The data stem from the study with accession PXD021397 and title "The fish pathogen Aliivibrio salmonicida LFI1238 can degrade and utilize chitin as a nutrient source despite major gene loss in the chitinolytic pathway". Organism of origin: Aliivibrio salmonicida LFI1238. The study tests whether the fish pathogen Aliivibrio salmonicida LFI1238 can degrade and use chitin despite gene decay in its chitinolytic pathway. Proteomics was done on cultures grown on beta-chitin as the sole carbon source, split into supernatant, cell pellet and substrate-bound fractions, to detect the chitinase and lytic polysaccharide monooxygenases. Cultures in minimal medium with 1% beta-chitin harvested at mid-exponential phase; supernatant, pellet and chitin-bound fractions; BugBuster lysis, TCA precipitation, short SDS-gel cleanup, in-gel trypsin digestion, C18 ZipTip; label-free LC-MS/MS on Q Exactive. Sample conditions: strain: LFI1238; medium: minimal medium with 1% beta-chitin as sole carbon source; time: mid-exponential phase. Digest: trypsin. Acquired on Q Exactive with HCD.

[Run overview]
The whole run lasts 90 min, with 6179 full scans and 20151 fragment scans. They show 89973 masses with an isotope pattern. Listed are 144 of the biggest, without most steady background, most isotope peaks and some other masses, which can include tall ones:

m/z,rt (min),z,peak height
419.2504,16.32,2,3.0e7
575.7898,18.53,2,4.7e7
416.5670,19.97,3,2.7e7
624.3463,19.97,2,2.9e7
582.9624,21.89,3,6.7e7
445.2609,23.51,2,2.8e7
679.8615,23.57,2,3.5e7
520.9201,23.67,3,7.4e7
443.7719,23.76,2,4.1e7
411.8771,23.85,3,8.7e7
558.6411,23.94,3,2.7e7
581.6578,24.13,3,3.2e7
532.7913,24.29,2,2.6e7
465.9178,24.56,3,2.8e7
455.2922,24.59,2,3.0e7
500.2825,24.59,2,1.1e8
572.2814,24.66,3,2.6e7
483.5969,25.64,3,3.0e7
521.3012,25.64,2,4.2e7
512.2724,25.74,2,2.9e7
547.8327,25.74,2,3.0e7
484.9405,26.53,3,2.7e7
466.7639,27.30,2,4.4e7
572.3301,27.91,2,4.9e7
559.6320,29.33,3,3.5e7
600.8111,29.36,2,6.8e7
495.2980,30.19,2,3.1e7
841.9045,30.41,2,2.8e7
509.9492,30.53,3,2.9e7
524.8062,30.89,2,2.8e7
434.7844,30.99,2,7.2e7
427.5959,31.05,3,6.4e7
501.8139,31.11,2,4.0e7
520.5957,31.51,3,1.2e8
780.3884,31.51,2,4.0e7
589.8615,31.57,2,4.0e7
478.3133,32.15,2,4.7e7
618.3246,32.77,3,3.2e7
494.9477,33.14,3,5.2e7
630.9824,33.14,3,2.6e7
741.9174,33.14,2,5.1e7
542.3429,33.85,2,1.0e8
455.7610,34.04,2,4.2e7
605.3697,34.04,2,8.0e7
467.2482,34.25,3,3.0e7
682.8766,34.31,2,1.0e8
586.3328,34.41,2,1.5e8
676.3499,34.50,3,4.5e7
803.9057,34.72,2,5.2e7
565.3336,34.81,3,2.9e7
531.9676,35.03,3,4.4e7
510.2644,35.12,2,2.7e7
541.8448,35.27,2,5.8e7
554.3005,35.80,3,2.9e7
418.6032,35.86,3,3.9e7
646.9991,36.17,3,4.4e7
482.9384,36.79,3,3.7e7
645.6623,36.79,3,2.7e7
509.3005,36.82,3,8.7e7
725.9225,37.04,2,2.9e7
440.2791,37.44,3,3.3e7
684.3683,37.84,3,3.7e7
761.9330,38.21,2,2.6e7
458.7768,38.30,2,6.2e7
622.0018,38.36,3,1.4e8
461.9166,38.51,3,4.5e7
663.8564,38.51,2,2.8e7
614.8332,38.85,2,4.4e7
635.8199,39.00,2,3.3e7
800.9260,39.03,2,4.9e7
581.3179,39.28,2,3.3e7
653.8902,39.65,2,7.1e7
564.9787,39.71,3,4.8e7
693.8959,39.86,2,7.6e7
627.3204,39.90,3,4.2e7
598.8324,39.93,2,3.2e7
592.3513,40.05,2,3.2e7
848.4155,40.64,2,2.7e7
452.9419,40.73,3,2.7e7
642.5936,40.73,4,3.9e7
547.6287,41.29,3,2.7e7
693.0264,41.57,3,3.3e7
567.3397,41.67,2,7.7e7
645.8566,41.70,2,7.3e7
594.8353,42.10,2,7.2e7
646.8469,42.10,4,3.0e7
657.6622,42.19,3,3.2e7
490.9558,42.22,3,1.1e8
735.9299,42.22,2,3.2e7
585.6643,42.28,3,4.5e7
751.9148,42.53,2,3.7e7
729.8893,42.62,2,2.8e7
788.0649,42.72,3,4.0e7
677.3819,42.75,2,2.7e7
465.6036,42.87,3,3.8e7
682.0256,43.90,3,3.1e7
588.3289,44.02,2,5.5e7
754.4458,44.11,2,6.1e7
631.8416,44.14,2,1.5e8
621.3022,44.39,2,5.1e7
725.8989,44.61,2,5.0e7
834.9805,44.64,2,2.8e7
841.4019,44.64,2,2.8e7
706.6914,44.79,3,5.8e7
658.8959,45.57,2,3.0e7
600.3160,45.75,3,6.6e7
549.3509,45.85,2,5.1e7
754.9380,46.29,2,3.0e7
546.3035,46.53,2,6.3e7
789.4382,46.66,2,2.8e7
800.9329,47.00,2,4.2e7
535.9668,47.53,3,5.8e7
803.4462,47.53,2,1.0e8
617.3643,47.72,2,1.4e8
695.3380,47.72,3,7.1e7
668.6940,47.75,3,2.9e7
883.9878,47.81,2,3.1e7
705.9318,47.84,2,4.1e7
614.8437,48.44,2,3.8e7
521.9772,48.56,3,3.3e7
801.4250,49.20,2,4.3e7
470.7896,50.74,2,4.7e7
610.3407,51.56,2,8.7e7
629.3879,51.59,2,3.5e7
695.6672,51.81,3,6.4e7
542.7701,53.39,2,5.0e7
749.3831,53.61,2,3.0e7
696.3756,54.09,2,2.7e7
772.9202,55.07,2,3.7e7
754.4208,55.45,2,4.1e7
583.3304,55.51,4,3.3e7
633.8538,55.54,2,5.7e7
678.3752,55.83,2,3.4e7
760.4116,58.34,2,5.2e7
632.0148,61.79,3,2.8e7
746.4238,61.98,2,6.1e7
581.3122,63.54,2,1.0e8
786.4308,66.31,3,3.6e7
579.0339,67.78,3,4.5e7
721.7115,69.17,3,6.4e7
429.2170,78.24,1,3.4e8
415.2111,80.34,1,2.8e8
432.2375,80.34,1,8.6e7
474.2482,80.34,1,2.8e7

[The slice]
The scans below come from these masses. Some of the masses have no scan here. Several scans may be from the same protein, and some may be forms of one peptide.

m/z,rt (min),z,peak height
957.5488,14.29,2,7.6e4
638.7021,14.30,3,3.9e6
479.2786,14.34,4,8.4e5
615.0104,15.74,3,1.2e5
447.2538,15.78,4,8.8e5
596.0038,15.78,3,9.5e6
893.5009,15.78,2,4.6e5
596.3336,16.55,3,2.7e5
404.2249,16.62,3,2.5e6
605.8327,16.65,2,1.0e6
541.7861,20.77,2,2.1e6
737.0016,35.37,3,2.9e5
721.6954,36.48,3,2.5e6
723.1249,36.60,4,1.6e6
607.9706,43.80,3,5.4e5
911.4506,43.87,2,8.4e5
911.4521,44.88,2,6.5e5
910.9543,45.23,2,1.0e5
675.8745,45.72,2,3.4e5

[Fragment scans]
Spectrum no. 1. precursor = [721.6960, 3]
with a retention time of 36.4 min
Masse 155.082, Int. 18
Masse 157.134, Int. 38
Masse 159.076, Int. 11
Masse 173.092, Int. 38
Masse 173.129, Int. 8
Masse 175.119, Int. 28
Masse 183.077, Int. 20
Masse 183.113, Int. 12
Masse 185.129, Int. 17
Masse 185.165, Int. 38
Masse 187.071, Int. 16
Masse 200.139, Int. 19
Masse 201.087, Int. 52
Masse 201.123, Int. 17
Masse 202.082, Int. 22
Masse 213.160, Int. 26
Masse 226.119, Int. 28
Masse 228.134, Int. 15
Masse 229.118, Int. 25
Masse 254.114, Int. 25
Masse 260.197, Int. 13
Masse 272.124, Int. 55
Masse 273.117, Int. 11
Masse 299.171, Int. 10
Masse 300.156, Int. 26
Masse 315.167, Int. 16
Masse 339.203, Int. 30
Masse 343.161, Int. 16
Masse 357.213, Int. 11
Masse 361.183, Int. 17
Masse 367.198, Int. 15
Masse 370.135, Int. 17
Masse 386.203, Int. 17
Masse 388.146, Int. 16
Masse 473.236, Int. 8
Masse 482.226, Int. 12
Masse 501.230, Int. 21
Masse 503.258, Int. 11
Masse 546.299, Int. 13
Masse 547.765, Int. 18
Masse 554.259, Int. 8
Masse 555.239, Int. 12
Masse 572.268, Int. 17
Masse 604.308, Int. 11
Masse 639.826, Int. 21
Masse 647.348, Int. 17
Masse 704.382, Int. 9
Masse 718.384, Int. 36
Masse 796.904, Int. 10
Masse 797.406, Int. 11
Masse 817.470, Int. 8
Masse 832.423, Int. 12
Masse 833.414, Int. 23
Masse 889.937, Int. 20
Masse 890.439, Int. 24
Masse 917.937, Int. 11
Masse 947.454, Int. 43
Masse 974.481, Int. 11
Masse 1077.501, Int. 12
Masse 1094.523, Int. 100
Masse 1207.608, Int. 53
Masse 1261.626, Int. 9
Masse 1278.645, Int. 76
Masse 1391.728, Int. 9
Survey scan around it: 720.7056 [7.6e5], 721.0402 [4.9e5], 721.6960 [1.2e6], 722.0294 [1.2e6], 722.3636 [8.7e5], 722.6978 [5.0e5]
Peak labels:
internal AI-CO 157.134
internal AS 159.076
a2 173.092
y1 175.119
b2-H2O 183.077
internal AI 185.129
internal DA 187.071
internal KA 200.139
b2 201.087
internal ID-CO 201.123
internal SN 202.082
internal NI 228.134
internal ID 229.118
b3-H2O 254.114
b3 272.124
y2-NH3 273.117
internal NIA 299.171
internal AID 300.156
internal SNI 315.167
y3 361.183
b4-H2O 367.198
internal ASNI 386.203
internal DASN 388.146
b5-H2O 482.226
y5 546.299
y10++ 547.765
y11++ 604.308
y12++ 639.826
y6 647.348
y7 718.384
y15++ 796.904
y15++ iso1 797.406
y16++ 832.423
y8 833.414
y17++ 889.937
y17++ iso1 890.439
y9 947.454
y10-NH3 1077.501
y10 1094.523
y11 1207.608
y12-NH3 1261.626
y12 1278.645
y13 1391.728
Best candidate: EAAIDASNIAIFNDATGKADR
Posterior probability: 99%

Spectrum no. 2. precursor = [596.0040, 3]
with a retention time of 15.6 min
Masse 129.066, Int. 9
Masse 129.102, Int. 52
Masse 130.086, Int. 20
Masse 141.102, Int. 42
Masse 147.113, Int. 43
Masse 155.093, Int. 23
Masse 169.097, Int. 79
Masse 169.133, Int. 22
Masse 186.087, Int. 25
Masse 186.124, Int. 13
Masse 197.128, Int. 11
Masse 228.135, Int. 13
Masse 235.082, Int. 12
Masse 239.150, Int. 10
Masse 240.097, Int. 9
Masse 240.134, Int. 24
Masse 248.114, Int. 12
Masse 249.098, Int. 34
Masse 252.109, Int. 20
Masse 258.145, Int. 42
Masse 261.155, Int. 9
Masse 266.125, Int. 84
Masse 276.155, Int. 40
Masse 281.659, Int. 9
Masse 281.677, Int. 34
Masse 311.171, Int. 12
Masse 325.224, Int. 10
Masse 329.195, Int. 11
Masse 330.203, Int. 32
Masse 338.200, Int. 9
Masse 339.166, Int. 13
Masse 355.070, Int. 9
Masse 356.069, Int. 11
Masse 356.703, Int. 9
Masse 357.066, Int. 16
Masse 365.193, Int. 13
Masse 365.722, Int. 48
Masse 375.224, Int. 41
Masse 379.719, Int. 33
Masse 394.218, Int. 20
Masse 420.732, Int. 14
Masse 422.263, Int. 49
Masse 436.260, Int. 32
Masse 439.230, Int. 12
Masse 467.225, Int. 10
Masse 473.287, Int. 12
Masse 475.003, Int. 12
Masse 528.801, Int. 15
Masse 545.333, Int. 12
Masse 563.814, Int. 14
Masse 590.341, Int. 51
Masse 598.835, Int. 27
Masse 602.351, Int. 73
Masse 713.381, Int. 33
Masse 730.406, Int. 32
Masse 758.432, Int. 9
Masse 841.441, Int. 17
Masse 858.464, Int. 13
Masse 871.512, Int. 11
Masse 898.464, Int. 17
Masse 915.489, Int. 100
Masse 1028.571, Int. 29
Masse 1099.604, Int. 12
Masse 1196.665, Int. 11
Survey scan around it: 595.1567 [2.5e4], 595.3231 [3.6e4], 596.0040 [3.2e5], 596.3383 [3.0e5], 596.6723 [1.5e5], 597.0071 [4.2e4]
Peak labels:
y1-H2O 129.102
y1-NH3 130.086
internal PA-CO 141.102
y1 147.113
internal PA 169.097
internal PV-CO 169.133
internal GQ 186.087
internal PV 197.128
internal GGI 228.135
b2-H2O 248.114
b2-NH3 249.098
y2-H2O 258.145
b2 266.125
y2 276.155
internal KPV 325.224
y7-H2O++ 356.703
y3 375.224
b7++ 379.719
b3 394.218
y8-H2O++ 420.732
b8++ 436.260
b10++ 528.801
y5 545.333
b5 590.341
y12++ 598.835
y6 602.351
y7-NH3 713.381
y7 730.406
b7 758.432
y8-NH3 841.441
y8 858.464
b8 871.512
y9-NH3 898.464
y9 915.489
y10 1028.571
y11 1099.604
y12 1196.665
Best candidate: HQKPVPALGQQGGIVEK
Posterior probability: 99%

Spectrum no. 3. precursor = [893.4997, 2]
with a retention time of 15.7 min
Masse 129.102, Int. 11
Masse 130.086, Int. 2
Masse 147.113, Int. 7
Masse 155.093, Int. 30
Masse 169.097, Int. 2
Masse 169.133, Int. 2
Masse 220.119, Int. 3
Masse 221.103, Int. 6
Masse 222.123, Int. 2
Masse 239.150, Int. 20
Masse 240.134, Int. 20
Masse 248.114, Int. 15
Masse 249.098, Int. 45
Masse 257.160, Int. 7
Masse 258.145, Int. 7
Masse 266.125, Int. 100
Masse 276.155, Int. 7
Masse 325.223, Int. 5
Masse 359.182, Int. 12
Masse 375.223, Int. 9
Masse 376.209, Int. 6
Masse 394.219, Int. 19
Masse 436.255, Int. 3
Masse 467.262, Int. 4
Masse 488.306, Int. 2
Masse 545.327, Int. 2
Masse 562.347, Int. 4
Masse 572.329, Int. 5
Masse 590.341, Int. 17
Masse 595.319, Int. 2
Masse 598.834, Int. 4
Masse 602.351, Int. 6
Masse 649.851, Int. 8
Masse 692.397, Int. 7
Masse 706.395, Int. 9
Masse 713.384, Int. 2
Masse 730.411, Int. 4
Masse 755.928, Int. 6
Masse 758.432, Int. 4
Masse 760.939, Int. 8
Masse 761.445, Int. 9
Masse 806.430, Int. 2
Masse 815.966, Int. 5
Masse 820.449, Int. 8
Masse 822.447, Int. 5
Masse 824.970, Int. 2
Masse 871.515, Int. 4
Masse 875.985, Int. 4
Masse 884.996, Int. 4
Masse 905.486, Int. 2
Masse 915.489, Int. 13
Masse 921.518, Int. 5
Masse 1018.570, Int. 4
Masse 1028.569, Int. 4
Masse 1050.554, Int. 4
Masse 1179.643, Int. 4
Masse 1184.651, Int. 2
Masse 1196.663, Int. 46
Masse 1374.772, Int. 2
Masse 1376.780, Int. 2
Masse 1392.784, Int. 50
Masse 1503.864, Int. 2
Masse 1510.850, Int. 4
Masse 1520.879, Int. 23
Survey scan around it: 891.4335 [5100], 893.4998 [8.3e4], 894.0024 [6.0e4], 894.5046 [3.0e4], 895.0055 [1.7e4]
The same neutral mass as scan 2, at another charge and at about the same time. Shared peaks include that scan's y3, y5, y6, y7, y9, y10, y12 and y12++.
Peak labels:
y1-H2O 129.102
y1-NH3 130.086
y1 147.113
internal PA 169.097
b2-H2O 248.114
b2-NH3 249.098
internal QK 257.160
y2-H2O 258.145
b2 266.125
y2 276.155
internal KPV 325.223
y3 375.223
b3-H2O 376.209
b3 394.219
internal PALGQ 467.262
y4 488.306
y5 545.327
a5 562.347
b5-H2O 572.329
b5 590.341
internal PALGQQ 595.319
y12++ 598.834
y6 602.351
b13++ 649.851
b14++ 706.395
y7-NH3 713.384
y7 730.411
b15++ 755.928
b7 758.432
y15++ 760.939
y15++ iso1 761.445
y16-H2O++ 815.966
b16++ 820.449
y16++ 824.970
b8 871.515
parent-NH3++ 884.996
y9 915.489
y10 1028.569
y12-NH3 1179.643
b11 1184.651
y12 1196.663
y14-H2O 1374.772
y14 1392.784
y15-NH3 1503.864
b15 1510.850
y15 1520.879
Best candidate: HQKPVPALGQQGGIVEK
Posterior probability: 99%

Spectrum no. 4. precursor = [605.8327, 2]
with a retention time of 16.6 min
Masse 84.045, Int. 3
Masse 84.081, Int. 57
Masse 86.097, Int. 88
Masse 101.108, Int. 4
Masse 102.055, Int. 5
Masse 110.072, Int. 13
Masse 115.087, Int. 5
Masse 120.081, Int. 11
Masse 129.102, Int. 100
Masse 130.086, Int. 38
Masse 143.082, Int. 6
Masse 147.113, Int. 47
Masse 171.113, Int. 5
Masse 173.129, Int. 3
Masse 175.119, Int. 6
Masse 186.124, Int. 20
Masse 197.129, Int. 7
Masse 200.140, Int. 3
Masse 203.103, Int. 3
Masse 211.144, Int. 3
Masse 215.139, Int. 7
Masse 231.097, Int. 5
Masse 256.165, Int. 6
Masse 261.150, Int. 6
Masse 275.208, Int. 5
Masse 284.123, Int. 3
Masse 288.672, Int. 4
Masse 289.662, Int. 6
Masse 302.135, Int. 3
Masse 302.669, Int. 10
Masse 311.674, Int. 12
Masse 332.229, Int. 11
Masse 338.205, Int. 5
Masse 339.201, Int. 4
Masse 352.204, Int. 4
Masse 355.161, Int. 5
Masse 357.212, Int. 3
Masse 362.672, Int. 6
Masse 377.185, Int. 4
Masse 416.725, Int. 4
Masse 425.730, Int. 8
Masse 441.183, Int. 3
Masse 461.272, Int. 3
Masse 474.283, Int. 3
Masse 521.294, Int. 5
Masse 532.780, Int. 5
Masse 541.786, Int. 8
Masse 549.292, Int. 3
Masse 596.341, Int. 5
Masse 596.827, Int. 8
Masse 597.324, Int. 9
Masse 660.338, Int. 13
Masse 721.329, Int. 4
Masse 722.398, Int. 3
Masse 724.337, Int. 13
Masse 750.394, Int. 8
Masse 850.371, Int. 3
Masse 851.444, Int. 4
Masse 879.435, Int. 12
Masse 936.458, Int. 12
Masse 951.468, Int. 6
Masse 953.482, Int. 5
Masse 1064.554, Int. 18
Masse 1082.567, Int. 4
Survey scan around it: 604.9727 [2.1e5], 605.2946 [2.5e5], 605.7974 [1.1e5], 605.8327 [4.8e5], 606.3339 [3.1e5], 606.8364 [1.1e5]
Peak labels:
imm. E-H2O 84.045
imm. K-NH3 84.081
imm. L/I 86.097
imm. K 101.108
imm. E 102.055
imm. F 120.081
y1-H2O 129.102
y1-NH3 130.086
y1 147.113
b2 171.113
internal GK 186.124
y2 275.208
b5-NH3++ 302.669
y3 332.229
y4 461.272
b4 474.283
b9++ 532.780
y9++ 549.292
parent-H2O++ 596.827
parent-NH3++ 597.324
a6 722.398
b6 750.394
a7 851.444
b7 879.435
b8 936.458
b9 1064.554
Best candidate: IGFRFEEGKK
Posterior probability: 99%
Probable second peptide in the scan: AAITEPSVM(ox)M(ox)K [z=2] - b2 143.082, b3 256.165, b4 357.212, y3 441.183, y6 724.337

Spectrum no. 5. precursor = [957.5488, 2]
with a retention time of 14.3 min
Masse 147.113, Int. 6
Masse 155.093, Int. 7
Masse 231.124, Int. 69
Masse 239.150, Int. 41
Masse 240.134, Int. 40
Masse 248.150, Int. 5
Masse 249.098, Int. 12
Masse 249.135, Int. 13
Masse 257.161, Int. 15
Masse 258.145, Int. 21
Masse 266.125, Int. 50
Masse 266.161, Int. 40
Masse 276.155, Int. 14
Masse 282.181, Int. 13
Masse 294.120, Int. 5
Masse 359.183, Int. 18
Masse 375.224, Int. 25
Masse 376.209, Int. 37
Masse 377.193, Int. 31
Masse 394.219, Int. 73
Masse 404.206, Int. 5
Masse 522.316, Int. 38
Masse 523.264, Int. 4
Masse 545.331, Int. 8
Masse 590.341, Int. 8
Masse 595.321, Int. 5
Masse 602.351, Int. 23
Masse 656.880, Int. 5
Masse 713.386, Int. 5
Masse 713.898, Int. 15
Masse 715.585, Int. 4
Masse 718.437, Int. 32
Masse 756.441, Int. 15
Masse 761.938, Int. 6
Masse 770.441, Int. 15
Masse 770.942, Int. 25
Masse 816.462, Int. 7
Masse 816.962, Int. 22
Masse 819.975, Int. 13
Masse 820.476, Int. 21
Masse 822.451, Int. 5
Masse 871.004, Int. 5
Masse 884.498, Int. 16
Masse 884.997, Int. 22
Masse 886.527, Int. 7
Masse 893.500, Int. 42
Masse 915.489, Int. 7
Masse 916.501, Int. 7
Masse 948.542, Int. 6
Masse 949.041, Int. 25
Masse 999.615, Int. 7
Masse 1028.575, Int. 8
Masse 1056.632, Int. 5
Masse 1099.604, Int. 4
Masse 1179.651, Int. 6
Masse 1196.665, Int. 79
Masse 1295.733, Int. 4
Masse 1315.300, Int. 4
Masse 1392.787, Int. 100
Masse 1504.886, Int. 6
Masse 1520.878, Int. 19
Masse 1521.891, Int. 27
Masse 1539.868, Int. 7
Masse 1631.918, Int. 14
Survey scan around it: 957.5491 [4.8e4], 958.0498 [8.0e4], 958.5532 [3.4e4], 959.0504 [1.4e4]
Compared with scan 2, this peptide measures about 128.09 Da heavier. The peaks in common include that scan's y2, y3, y5, y6, y9, y10, y11 and y12. Shifted by that mass: that scan's b2 to 394.219 (b3 here), b3 to 522.316 (b4 here), b5 to 718.437 (b6 here), b7 to 886.527 (b8 here), b8 to 999.615 (b9 here).
Peak labels:
y1 147.113
b2-H2O 248.150
b2-NH3 249.135
internal QK 257.161
y2-H2O 258.145
internal HQ 266.125
b2 266.161
y2 276.155
internal PAL 282.181
y3 375.224
b3-H2O 376.209
b3-NH3 377.193
b3 394.219
b4 522.316
y5 545.331
internal PALGQQ 595.321
y6 602.351
b12++ 656.880
y7-NH3 713.386
b14++ 713.898
b6 718.437
b15++ 770.441
b15++ iso1 770.942
y16-NH3++ 816.462
b16++ 819.975
b16++ iso1 820.476
b17++ 884.498
y17-NH3++ 884.997
b8 886.527
y17++ 893.500
y9 915.489
y9 iso1 916.501
parent-H2O++ 948.542
parent-NH3++ 949.041
b9 999.615
y10 1028.575
b10 1056.632
y11 1099.604
y12 1196.665
y13 1295.733
y14 1392.787
y15 1520.878
y15 iso1 1521.891
b15 1539.868
y16-NH3 1631.918
Best candidate: KHQKPVPALGQQGGIVEK
Posterior probability: 99%

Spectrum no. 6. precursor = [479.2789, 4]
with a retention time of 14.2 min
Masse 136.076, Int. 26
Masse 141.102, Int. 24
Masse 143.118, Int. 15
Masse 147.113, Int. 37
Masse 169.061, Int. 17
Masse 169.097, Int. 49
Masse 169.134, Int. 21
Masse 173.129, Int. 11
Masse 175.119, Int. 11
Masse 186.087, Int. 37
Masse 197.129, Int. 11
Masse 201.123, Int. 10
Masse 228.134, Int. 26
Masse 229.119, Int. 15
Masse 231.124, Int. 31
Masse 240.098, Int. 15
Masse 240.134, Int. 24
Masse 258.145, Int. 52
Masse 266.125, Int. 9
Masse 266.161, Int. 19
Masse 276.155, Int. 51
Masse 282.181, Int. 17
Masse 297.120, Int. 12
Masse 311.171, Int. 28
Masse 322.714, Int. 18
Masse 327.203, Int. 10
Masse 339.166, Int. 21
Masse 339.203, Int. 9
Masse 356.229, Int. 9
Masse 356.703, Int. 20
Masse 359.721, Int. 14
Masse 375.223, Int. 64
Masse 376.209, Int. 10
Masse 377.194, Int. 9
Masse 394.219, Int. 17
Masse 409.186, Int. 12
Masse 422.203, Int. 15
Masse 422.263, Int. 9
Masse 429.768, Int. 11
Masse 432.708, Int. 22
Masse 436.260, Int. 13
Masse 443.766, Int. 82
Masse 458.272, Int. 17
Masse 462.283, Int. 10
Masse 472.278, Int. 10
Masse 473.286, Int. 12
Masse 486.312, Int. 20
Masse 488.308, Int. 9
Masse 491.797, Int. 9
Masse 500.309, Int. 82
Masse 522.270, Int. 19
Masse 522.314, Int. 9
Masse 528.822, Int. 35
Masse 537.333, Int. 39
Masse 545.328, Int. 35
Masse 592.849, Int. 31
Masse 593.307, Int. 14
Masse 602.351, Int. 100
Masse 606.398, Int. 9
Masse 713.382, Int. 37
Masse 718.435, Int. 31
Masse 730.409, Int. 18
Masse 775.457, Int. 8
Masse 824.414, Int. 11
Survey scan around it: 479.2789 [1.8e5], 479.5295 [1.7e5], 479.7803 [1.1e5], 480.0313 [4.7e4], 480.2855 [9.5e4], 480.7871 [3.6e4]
Same neutral mass as scan 5, at another charge and at about the same time. Shared peaks include scan 5's b3, b4, b6, y1, y2, y3, y5 and y6.
Peak labels:
internal PA-CO 141.102
y1 147.113
internal PA 169.097
internal PV-CO 169.134
internal GQ 186.087
internal PV 197.129
internal VE-CO 201.123
internal GGI 228.134
internal VE 229.119
y2-H2O 258.145
internal HQ 266.125
b2 266.161
y2 276.155
internal PAL 282.181
internal GGIV 327.203
internal PALG 339.203
y7-H2O++ 356.703
b6++ 359.721
y3 375.223
b3-H2O 376.209
b3-NH3 377.194
b3 394.219
b8++ 443.766
y4 488.308
b9-NH3++ 491.797
b9++ 500.309
b4 522.314
b10++ 528.822
y5 545.328
b11++ 592.849
y6 602.351
y7-NH3 713.382
b6 718.435
y7 730.409
Best candidate: KHQKPVPALGQQGGIVEK
Posterior probability: 99%

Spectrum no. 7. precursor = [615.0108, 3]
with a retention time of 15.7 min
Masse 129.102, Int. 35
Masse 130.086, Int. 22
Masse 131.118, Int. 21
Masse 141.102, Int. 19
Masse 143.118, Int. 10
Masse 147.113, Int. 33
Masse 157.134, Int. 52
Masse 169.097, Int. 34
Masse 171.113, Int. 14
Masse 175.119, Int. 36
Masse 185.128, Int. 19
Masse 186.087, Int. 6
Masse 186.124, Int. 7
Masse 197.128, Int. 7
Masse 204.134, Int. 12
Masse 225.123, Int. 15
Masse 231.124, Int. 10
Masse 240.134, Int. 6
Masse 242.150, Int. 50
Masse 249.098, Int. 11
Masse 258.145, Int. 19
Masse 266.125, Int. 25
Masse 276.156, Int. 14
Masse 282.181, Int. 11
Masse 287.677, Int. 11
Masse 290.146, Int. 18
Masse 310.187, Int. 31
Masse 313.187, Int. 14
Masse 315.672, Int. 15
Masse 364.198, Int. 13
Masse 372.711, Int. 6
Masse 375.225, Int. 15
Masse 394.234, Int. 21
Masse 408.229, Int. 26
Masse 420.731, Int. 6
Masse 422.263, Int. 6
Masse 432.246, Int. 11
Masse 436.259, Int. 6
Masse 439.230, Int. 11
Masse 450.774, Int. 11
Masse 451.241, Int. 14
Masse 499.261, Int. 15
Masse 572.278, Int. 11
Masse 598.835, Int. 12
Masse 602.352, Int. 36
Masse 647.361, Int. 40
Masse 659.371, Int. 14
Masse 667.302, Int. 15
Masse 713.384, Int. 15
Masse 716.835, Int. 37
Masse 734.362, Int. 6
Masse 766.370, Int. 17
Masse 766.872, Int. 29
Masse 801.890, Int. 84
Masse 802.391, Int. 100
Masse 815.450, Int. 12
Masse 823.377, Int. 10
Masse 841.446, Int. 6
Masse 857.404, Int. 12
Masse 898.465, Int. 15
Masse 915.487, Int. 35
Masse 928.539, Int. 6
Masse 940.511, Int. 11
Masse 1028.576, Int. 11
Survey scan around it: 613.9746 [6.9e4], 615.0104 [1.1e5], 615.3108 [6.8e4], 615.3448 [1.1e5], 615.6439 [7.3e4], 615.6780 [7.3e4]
Compared with scan 2, the neutral mass is about 57.02 Da heavier. Shared peaks include that scan's b2, y1, y2, y3, y6, y9, y10 and y12++. Shifted by that mass, divided by the ion's charge: scan 2's b3 to 451.241, b5 to 647.361, b7 to 815.450, b7++ to 408.229, b8 to 928.539.
Peak labels:
y1-H2O 129.102
y1-NH3 130.086
y1 147.113
internal ALG 242.150
b2-NH3 249.098
y2-H2O 258.145
b2 266.125
y2 276.156
internal PAL 282.181
b5-NH3++ 315.672
b6-NH3++ 364.198
b6++ 372.711
y3 375.225
b7++ 408.229
y8-H2O++ 420.731
b3 451.241
y12++ 598.835
y6 602.352
b5 647.361
y7-NH3 713.384
b7 815.450
y8-NH3 841.446
y9-NH3 898.465
y9 915.487
b8 928.539
y10 1028.576
Best candidate: HQK(cam)PVPALGQQGGIVEK
Posterior probability: 75%
Close rivals: another sequence or form (confidence 25%)

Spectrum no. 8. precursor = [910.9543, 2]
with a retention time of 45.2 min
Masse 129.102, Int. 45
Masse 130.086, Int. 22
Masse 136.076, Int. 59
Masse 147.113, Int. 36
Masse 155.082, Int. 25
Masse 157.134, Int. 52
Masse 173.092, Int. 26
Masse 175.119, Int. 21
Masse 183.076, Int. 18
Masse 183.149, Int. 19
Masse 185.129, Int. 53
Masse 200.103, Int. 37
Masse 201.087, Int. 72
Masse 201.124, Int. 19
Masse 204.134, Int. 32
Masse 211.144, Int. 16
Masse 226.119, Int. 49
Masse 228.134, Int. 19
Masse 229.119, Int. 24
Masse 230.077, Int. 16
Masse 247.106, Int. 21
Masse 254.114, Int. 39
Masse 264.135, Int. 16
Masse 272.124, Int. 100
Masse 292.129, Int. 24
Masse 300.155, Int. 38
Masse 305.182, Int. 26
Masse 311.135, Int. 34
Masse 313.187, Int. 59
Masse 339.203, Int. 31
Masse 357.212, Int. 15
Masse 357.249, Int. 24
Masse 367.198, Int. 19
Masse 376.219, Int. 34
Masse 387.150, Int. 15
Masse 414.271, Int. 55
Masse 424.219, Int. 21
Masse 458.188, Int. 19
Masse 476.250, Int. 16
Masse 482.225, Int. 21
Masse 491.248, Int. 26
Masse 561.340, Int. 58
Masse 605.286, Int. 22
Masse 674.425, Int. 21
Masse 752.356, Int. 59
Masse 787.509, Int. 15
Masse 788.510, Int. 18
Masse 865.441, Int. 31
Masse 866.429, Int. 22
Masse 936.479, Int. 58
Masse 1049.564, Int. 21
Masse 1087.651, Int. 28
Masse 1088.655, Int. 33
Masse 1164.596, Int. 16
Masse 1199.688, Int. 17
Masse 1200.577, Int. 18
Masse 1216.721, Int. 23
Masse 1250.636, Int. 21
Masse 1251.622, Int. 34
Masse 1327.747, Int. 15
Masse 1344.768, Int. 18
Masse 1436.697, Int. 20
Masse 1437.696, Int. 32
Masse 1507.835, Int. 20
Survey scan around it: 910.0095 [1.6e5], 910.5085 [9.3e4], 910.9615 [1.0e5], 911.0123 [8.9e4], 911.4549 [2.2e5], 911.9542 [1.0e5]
Against scan 1, this peptide measures about 342.17 Da lighter. Shared peaks include scan 1's b2 and b3. Shifted by that mass: that scan's y6 to 305.182 (y3 here), y7 to 376.219 (y4 here), y8 to 491.248 (y5 here), y9 to 605.286 (y6 here), y10 to 752.356 (y7 here).
Peak labels:
y1-H2O 129.102
y1-NH3 130.086
y1 147.113
a2 173.092
b2-H2O 183.076
b2 201.087
y2 204.134
b3-H2O 254.114
b3 272.124
internal AID 300.155
y3 305.182
b4-H2O 367.198
y4 376.219
b5-H2O 482.225
y5 491.248
y6 605.286
y7 752.356
y8 865.441
y9 936.479
y10 1049.564
y12 1250.636
y14 1436.697
y14 iso1 1437.696
Best candidate: EAAIDASNIAIFNDATGK
Posterior probability: 99%
Probable second peptide in the scan: LAQYQQSNVLIFGPLK [z=2] - b2 185.129, b3 313.187, y3 357.249, y4 414.271, b4 476.250, y5 561.340, y6 674.425, y7 787.509, y10 1087.651

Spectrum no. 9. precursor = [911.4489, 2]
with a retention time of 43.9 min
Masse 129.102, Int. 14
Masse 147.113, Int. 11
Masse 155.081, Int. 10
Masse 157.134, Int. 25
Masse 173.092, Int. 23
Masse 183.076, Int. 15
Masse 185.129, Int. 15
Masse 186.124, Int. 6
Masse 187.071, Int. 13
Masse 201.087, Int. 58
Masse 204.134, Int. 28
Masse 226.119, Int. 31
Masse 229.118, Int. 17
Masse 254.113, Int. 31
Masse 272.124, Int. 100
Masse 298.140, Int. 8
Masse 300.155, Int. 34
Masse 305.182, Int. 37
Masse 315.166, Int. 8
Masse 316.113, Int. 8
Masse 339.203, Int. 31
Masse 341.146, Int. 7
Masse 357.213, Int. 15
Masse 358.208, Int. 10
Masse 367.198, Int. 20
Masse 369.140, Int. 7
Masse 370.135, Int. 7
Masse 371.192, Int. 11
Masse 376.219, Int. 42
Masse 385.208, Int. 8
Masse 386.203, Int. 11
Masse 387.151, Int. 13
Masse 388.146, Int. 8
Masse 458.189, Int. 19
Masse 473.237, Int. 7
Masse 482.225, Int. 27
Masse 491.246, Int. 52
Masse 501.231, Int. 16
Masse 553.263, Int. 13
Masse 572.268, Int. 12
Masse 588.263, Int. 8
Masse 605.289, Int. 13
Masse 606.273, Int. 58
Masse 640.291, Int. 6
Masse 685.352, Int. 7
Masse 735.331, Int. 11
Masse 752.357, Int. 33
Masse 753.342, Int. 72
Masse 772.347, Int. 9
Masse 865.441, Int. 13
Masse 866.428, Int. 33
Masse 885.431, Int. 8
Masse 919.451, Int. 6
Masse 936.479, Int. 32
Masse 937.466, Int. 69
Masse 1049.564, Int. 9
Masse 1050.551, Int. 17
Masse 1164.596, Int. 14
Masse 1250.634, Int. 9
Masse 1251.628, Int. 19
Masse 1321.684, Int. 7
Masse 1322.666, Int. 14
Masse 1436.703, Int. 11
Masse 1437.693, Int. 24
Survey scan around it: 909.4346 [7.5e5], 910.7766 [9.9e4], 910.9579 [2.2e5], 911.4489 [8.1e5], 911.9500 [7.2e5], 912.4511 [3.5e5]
Relative to scan 8, the neutral mass is about 0.99 Da heavier. Recurring here: scan 8's b2, b3, y1, y2, y3, y4 and y5. Moved by the same mass: that scan's y6 to 606.273, y7 to 753.342, y8 to 866.428, y9 to 937.466, y10 to 1050.551.
Peak labels:
y1-H2O 129.102
y1 147.113
internal AI-CO 157.134
a2 173.092
b2-H2O 183.076
internal AI 185.129
y2-H2O 186.124
internal DA 187.071
b2 201.087
y2 204.134
internal ID 229.118
b3-H2O 254.113
b3 272.124
internal AID 300.155
y3 305.182
internal SNI 315.166
a4 357.213
y4-H2O 358.208
b4-H2O 367.198
internal AAID 371.192
y4 376.219
b4 385.208
internal ASNI 386.203
internal DASN 388.146
y5-H2O 473.237
b5-H2O 482.225
y5 491.246
b6-H2O 553.263
y6-H2O 588.263
y6 606.273
b7-H2O 640.291
y7-H2O 735.331
y7 753.342
b8 772.347
y8 866.428
b9 885.431
y9-H2O 919.451
y9 937.466
y10 1050.551
y11 1164.596
y12 1251.628
y13 1322.666
y14 1437.693
Best candidate: EAAIDASNIAIFN(deam)DATGK
Posterior probability: 98%

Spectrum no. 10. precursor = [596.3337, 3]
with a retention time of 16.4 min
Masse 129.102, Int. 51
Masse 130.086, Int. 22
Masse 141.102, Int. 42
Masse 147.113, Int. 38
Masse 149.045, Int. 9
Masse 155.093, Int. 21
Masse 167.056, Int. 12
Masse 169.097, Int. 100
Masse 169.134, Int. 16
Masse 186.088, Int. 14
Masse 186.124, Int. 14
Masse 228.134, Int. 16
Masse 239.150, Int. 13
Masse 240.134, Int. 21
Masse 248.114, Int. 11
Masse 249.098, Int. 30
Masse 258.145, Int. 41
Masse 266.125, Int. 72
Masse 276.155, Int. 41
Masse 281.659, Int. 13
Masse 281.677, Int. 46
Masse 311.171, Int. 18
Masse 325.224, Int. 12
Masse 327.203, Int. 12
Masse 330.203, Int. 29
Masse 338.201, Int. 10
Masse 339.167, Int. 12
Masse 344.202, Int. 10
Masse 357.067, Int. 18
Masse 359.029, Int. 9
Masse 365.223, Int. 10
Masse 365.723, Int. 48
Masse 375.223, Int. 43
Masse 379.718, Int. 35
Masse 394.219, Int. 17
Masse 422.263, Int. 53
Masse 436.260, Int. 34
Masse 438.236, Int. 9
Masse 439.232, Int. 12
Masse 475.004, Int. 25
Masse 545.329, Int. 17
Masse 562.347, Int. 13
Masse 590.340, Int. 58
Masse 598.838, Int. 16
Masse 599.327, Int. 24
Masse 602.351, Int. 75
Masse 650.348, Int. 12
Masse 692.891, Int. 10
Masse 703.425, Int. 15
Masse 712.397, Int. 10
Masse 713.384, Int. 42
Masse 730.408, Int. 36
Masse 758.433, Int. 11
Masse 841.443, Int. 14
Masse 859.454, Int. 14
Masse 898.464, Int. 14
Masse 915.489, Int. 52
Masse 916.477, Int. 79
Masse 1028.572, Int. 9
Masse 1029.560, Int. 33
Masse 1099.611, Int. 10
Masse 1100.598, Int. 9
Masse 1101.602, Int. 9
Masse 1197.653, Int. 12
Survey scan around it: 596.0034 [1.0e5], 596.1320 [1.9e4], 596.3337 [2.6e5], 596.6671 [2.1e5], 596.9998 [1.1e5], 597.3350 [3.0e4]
Compared with scan 2, the neutral mass is about 0.99 Da heavier. Recurring here: scan 2's b7++, b8++, y1, y2, y3, y5, y6 and y7. Moved by the same mass: that scan's y8 to 859.454, y9 to 916.477, y10 to 1029.560, y11 to 1100.598, y12 to 1197.653.
Peak labels:
y1-H2O 129.102
y1-NH3 130.086
internal PA-CO 141.102
y1 147.113
internal PA 169.097
internal QG 186.088
internal GGI 228.134
b2-H2O 248.114
b2-NH3 249.098
y2-H2O 258.145
b2 266.125
y2 276.155
internal KPV 325.224
internal GGIV 327.203
b6++ 344.202
y3 375.223
b7++ 379.718
b3 394.219
b8++ 436.260
y5 545.329
a5 562.347
b5 590.340
y12++ 599.327
y6 602.351
b13++ 650.348
y7-H2O 712.397
y7-NH3 713.384
y7 730.408
b7 758.433
y8-H2O 841.443
y8 859.454
y9-H2O 898.464
y9 916.477
y10 1029.560
y11 1100.598
y11 iso1 1101.602
y12 1197.653
Best candidate: HQKPVPALGQ(deam)QGGIVEK
Posterior probability: 98%

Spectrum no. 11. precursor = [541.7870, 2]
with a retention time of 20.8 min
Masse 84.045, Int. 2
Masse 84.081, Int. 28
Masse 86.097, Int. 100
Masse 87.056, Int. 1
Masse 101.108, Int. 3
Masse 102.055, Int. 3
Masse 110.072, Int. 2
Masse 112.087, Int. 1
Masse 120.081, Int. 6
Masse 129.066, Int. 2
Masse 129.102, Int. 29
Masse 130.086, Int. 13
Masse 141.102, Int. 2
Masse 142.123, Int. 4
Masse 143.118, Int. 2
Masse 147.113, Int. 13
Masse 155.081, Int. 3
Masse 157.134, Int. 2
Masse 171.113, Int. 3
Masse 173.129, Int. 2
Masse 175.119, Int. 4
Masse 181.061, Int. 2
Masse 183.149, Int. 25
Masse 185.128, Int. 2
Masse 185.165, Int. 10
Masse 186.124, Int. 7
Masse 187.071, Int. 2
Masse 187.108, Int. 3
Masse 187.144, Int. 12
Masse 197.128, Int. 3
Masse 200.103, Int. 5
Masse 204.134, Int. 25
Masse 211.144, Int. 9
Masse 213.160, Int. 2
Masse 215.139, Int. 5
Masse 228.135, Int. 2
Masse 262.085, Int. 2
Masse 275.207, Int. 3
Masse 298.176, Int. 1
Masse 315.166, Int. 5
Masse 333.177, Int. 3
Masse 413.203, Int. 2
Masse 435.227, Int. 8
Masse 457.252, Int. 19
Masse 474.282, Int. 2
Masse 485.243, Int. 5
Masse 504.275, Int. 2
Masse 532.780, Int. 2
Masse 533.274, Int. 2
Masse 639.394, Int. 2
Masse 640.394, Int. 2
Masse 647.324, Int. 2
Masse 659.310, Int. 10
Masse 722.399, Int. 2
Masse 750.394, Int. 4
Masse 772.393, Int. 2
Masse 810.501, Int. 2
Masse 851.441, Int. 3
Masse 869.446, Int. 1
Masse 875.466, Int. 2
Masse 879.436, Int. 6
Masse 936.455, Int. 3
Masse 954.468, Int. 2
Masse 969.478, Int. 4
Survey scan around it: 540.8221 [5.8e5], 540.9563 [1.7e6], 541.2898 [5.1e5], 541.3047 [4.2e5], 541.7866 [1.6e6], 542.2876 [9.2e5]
Against scan 4, this peptide measures about 128.09 Da lighter. The peaks in common include scan 4's b2, b4, b6, b7, b8 and y1. Shifted by that mass, divided by the ion's charge: that scan's y3 to 204.134 (y2 here), y4 to 333.177 (y3 here), y9++ to 485.243 (y8++ here).
Peak labels:
imm. E-H2O 84.045
imm. K-NH3 84.081
imm. L/I 86.097
imm. K 101.108
imm. E 102.055
imm. R-NH3 112.087
imm. F 120.081
y1-H2O 129.102
y1-NH3 130.086
a2 143.118
y1 147.113
b2 171.113
y2-H2O 186.124
internal EG 187.071
y2-NH3 187.108
y2 204.134
y3-H2O 315.166
y3 333.177
b4-NH3 457.252
b4 474.282
y8++ 485.243
parent-H2O++ 532.780
parent-NH3++ 533.274
a6 722.399
b6 750.394
a7 851.441
b7 879.436
b8 936.455
y8 969.478
Best candidate: IGFRFEEGK
Posterior probability: 99%

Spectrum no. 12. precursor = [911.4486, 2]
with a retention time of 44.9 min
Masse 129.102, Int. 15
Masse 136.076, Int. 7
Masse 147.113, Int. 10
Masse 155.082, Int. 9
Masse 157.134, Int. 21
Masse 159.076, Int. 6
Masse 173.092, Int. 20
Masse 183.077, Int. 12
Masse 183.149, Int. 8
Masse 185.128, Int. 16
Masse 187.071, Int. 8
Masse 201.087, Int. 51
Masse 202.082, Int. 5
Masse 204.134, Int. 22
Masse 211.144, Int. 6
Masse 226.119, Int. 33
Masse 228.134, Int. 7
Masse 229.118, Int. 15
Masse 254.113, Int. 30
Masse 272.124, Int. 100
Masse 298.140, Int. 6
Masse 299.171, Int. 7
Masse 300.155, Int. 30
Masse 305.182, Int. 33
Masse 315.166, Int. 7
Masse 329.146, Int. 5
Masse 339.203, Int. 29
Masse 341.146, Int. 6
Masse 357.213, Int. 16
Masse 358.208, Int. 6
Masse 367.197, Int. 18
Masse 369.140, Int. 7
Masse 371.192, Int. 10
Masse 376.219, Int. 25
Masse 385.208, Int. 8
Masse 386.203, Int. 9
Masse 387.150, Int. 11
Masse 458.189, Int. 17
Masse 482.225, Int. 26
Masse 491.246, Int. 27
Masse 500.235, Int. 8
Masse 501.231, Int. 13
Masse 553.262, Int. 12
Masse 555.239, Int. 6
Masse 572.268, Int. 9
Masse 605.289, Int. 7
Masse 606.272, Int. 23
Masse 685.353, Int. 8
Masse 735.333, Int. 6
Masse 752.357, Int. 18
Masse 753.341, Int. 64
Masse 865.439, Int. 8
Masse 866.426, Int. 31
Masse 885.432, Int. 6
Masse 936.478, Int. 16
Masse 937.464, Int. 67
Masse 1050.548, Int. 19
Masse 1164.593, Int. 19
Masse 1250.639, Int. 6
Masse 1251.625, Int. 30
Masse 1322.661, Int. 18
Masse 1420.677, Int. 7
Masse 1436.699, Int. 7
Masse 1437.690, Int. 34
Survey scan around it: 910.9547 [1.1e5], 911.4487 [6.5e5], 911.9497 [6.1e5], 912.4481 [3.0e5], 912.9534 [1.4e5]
Same precursor as scan 9. The peaks in common include scan 9's y7, y8, y9, y10, y11, y12, y13 and y14.
Peak labels:
y1-H2O 129.102
y1 147.113
internal AI-CO 157.134
internal AS 159.076
a2 173.092
b2-H2O 183.077
internal AI 185.128
internal DA 187.071
b2 201.087
internal SN 202.082
y2 204.134
internal NI 228.134
internal ID 229.118
b3-H2O 254.113
b3 272.124
internal NIA 299.171
internal AID 300.155
y3 305.182
internal SNI 315.166
a4 357.213
y4-H2O 358.208
b4-H2O 367.197
internal AAID 371.192
y4 376.219
b4 385.208
internal ASNI 386.203
b5-H2O 482.225
y5 491.246
b5 500.235
b6-H2O 553.262
y6 606.272
y7-H2O 735.333
y7 753.341
y8 866.426
b9 885.432
y9 937.464
y10 1050.548
y11 1164.593
y12 1251.625
y13 1322.661
y14 1437.690
Best candidate: EAAIDASNIAIFN(deam)DATGK
Posterior probability: 98%

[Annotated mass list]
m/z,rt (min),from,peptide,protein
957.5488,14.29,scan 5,KHQKPVPALGQQGGIVEK,rplX
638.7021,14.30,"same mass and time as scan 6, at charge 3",KHQKPVPALGQQGGIVEK,rplX
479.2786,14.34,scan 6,KHQKPVPALGQQGGIVEK,rplX
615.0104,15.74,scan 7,HQK(cam)PVPALGQQGGIVEK (uncertain),"rplX, if the peptide is right"
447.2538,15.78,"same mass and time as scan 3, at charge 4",HQKPVPALGQQGGIVEK,rplX
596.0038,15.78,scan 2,HQKPVPALGQQGGIVEK,rplX
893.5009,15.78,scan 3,HQKPVPALGQQGGIVEK,rplX
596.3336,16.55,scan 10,HQKPVPALGQ(deam)QGGIVEK,rplX
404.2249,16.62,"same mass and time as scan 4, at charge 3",IGFRFEEGKK,rplX
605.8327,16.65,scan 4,IGFRFEEGKK,rplX
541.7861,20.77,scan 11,IGFRFEEGK,rplX
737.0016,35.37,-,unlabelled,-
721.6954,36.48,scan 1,EAAIDASNIAIFNDATGKADR,rplX
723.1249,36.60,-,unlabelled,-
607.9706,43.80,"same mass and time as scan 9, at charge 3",EAAIDASNIAIFN(deam)DATGK,rplX
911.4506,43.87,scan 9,EAAIDASNIAIFN(deam)DATGK,rplX
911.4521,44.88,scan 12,EAAIDASNIAIFN(deam)DATGK,rplX
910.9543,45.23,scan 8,EAAIDASNIAIFNDATGK,rplX
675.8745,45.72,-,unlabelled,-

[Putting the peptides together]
- Scans 1, 2, 3, 4, 5, 6, 8, 9, 10, 11 and 12: 6 peptides of Large ribosomal subunit protein uL24 (rplX, B6EPT6). These scans cover residues 44-92 of its 105 residues. Scan 7 may belong here too.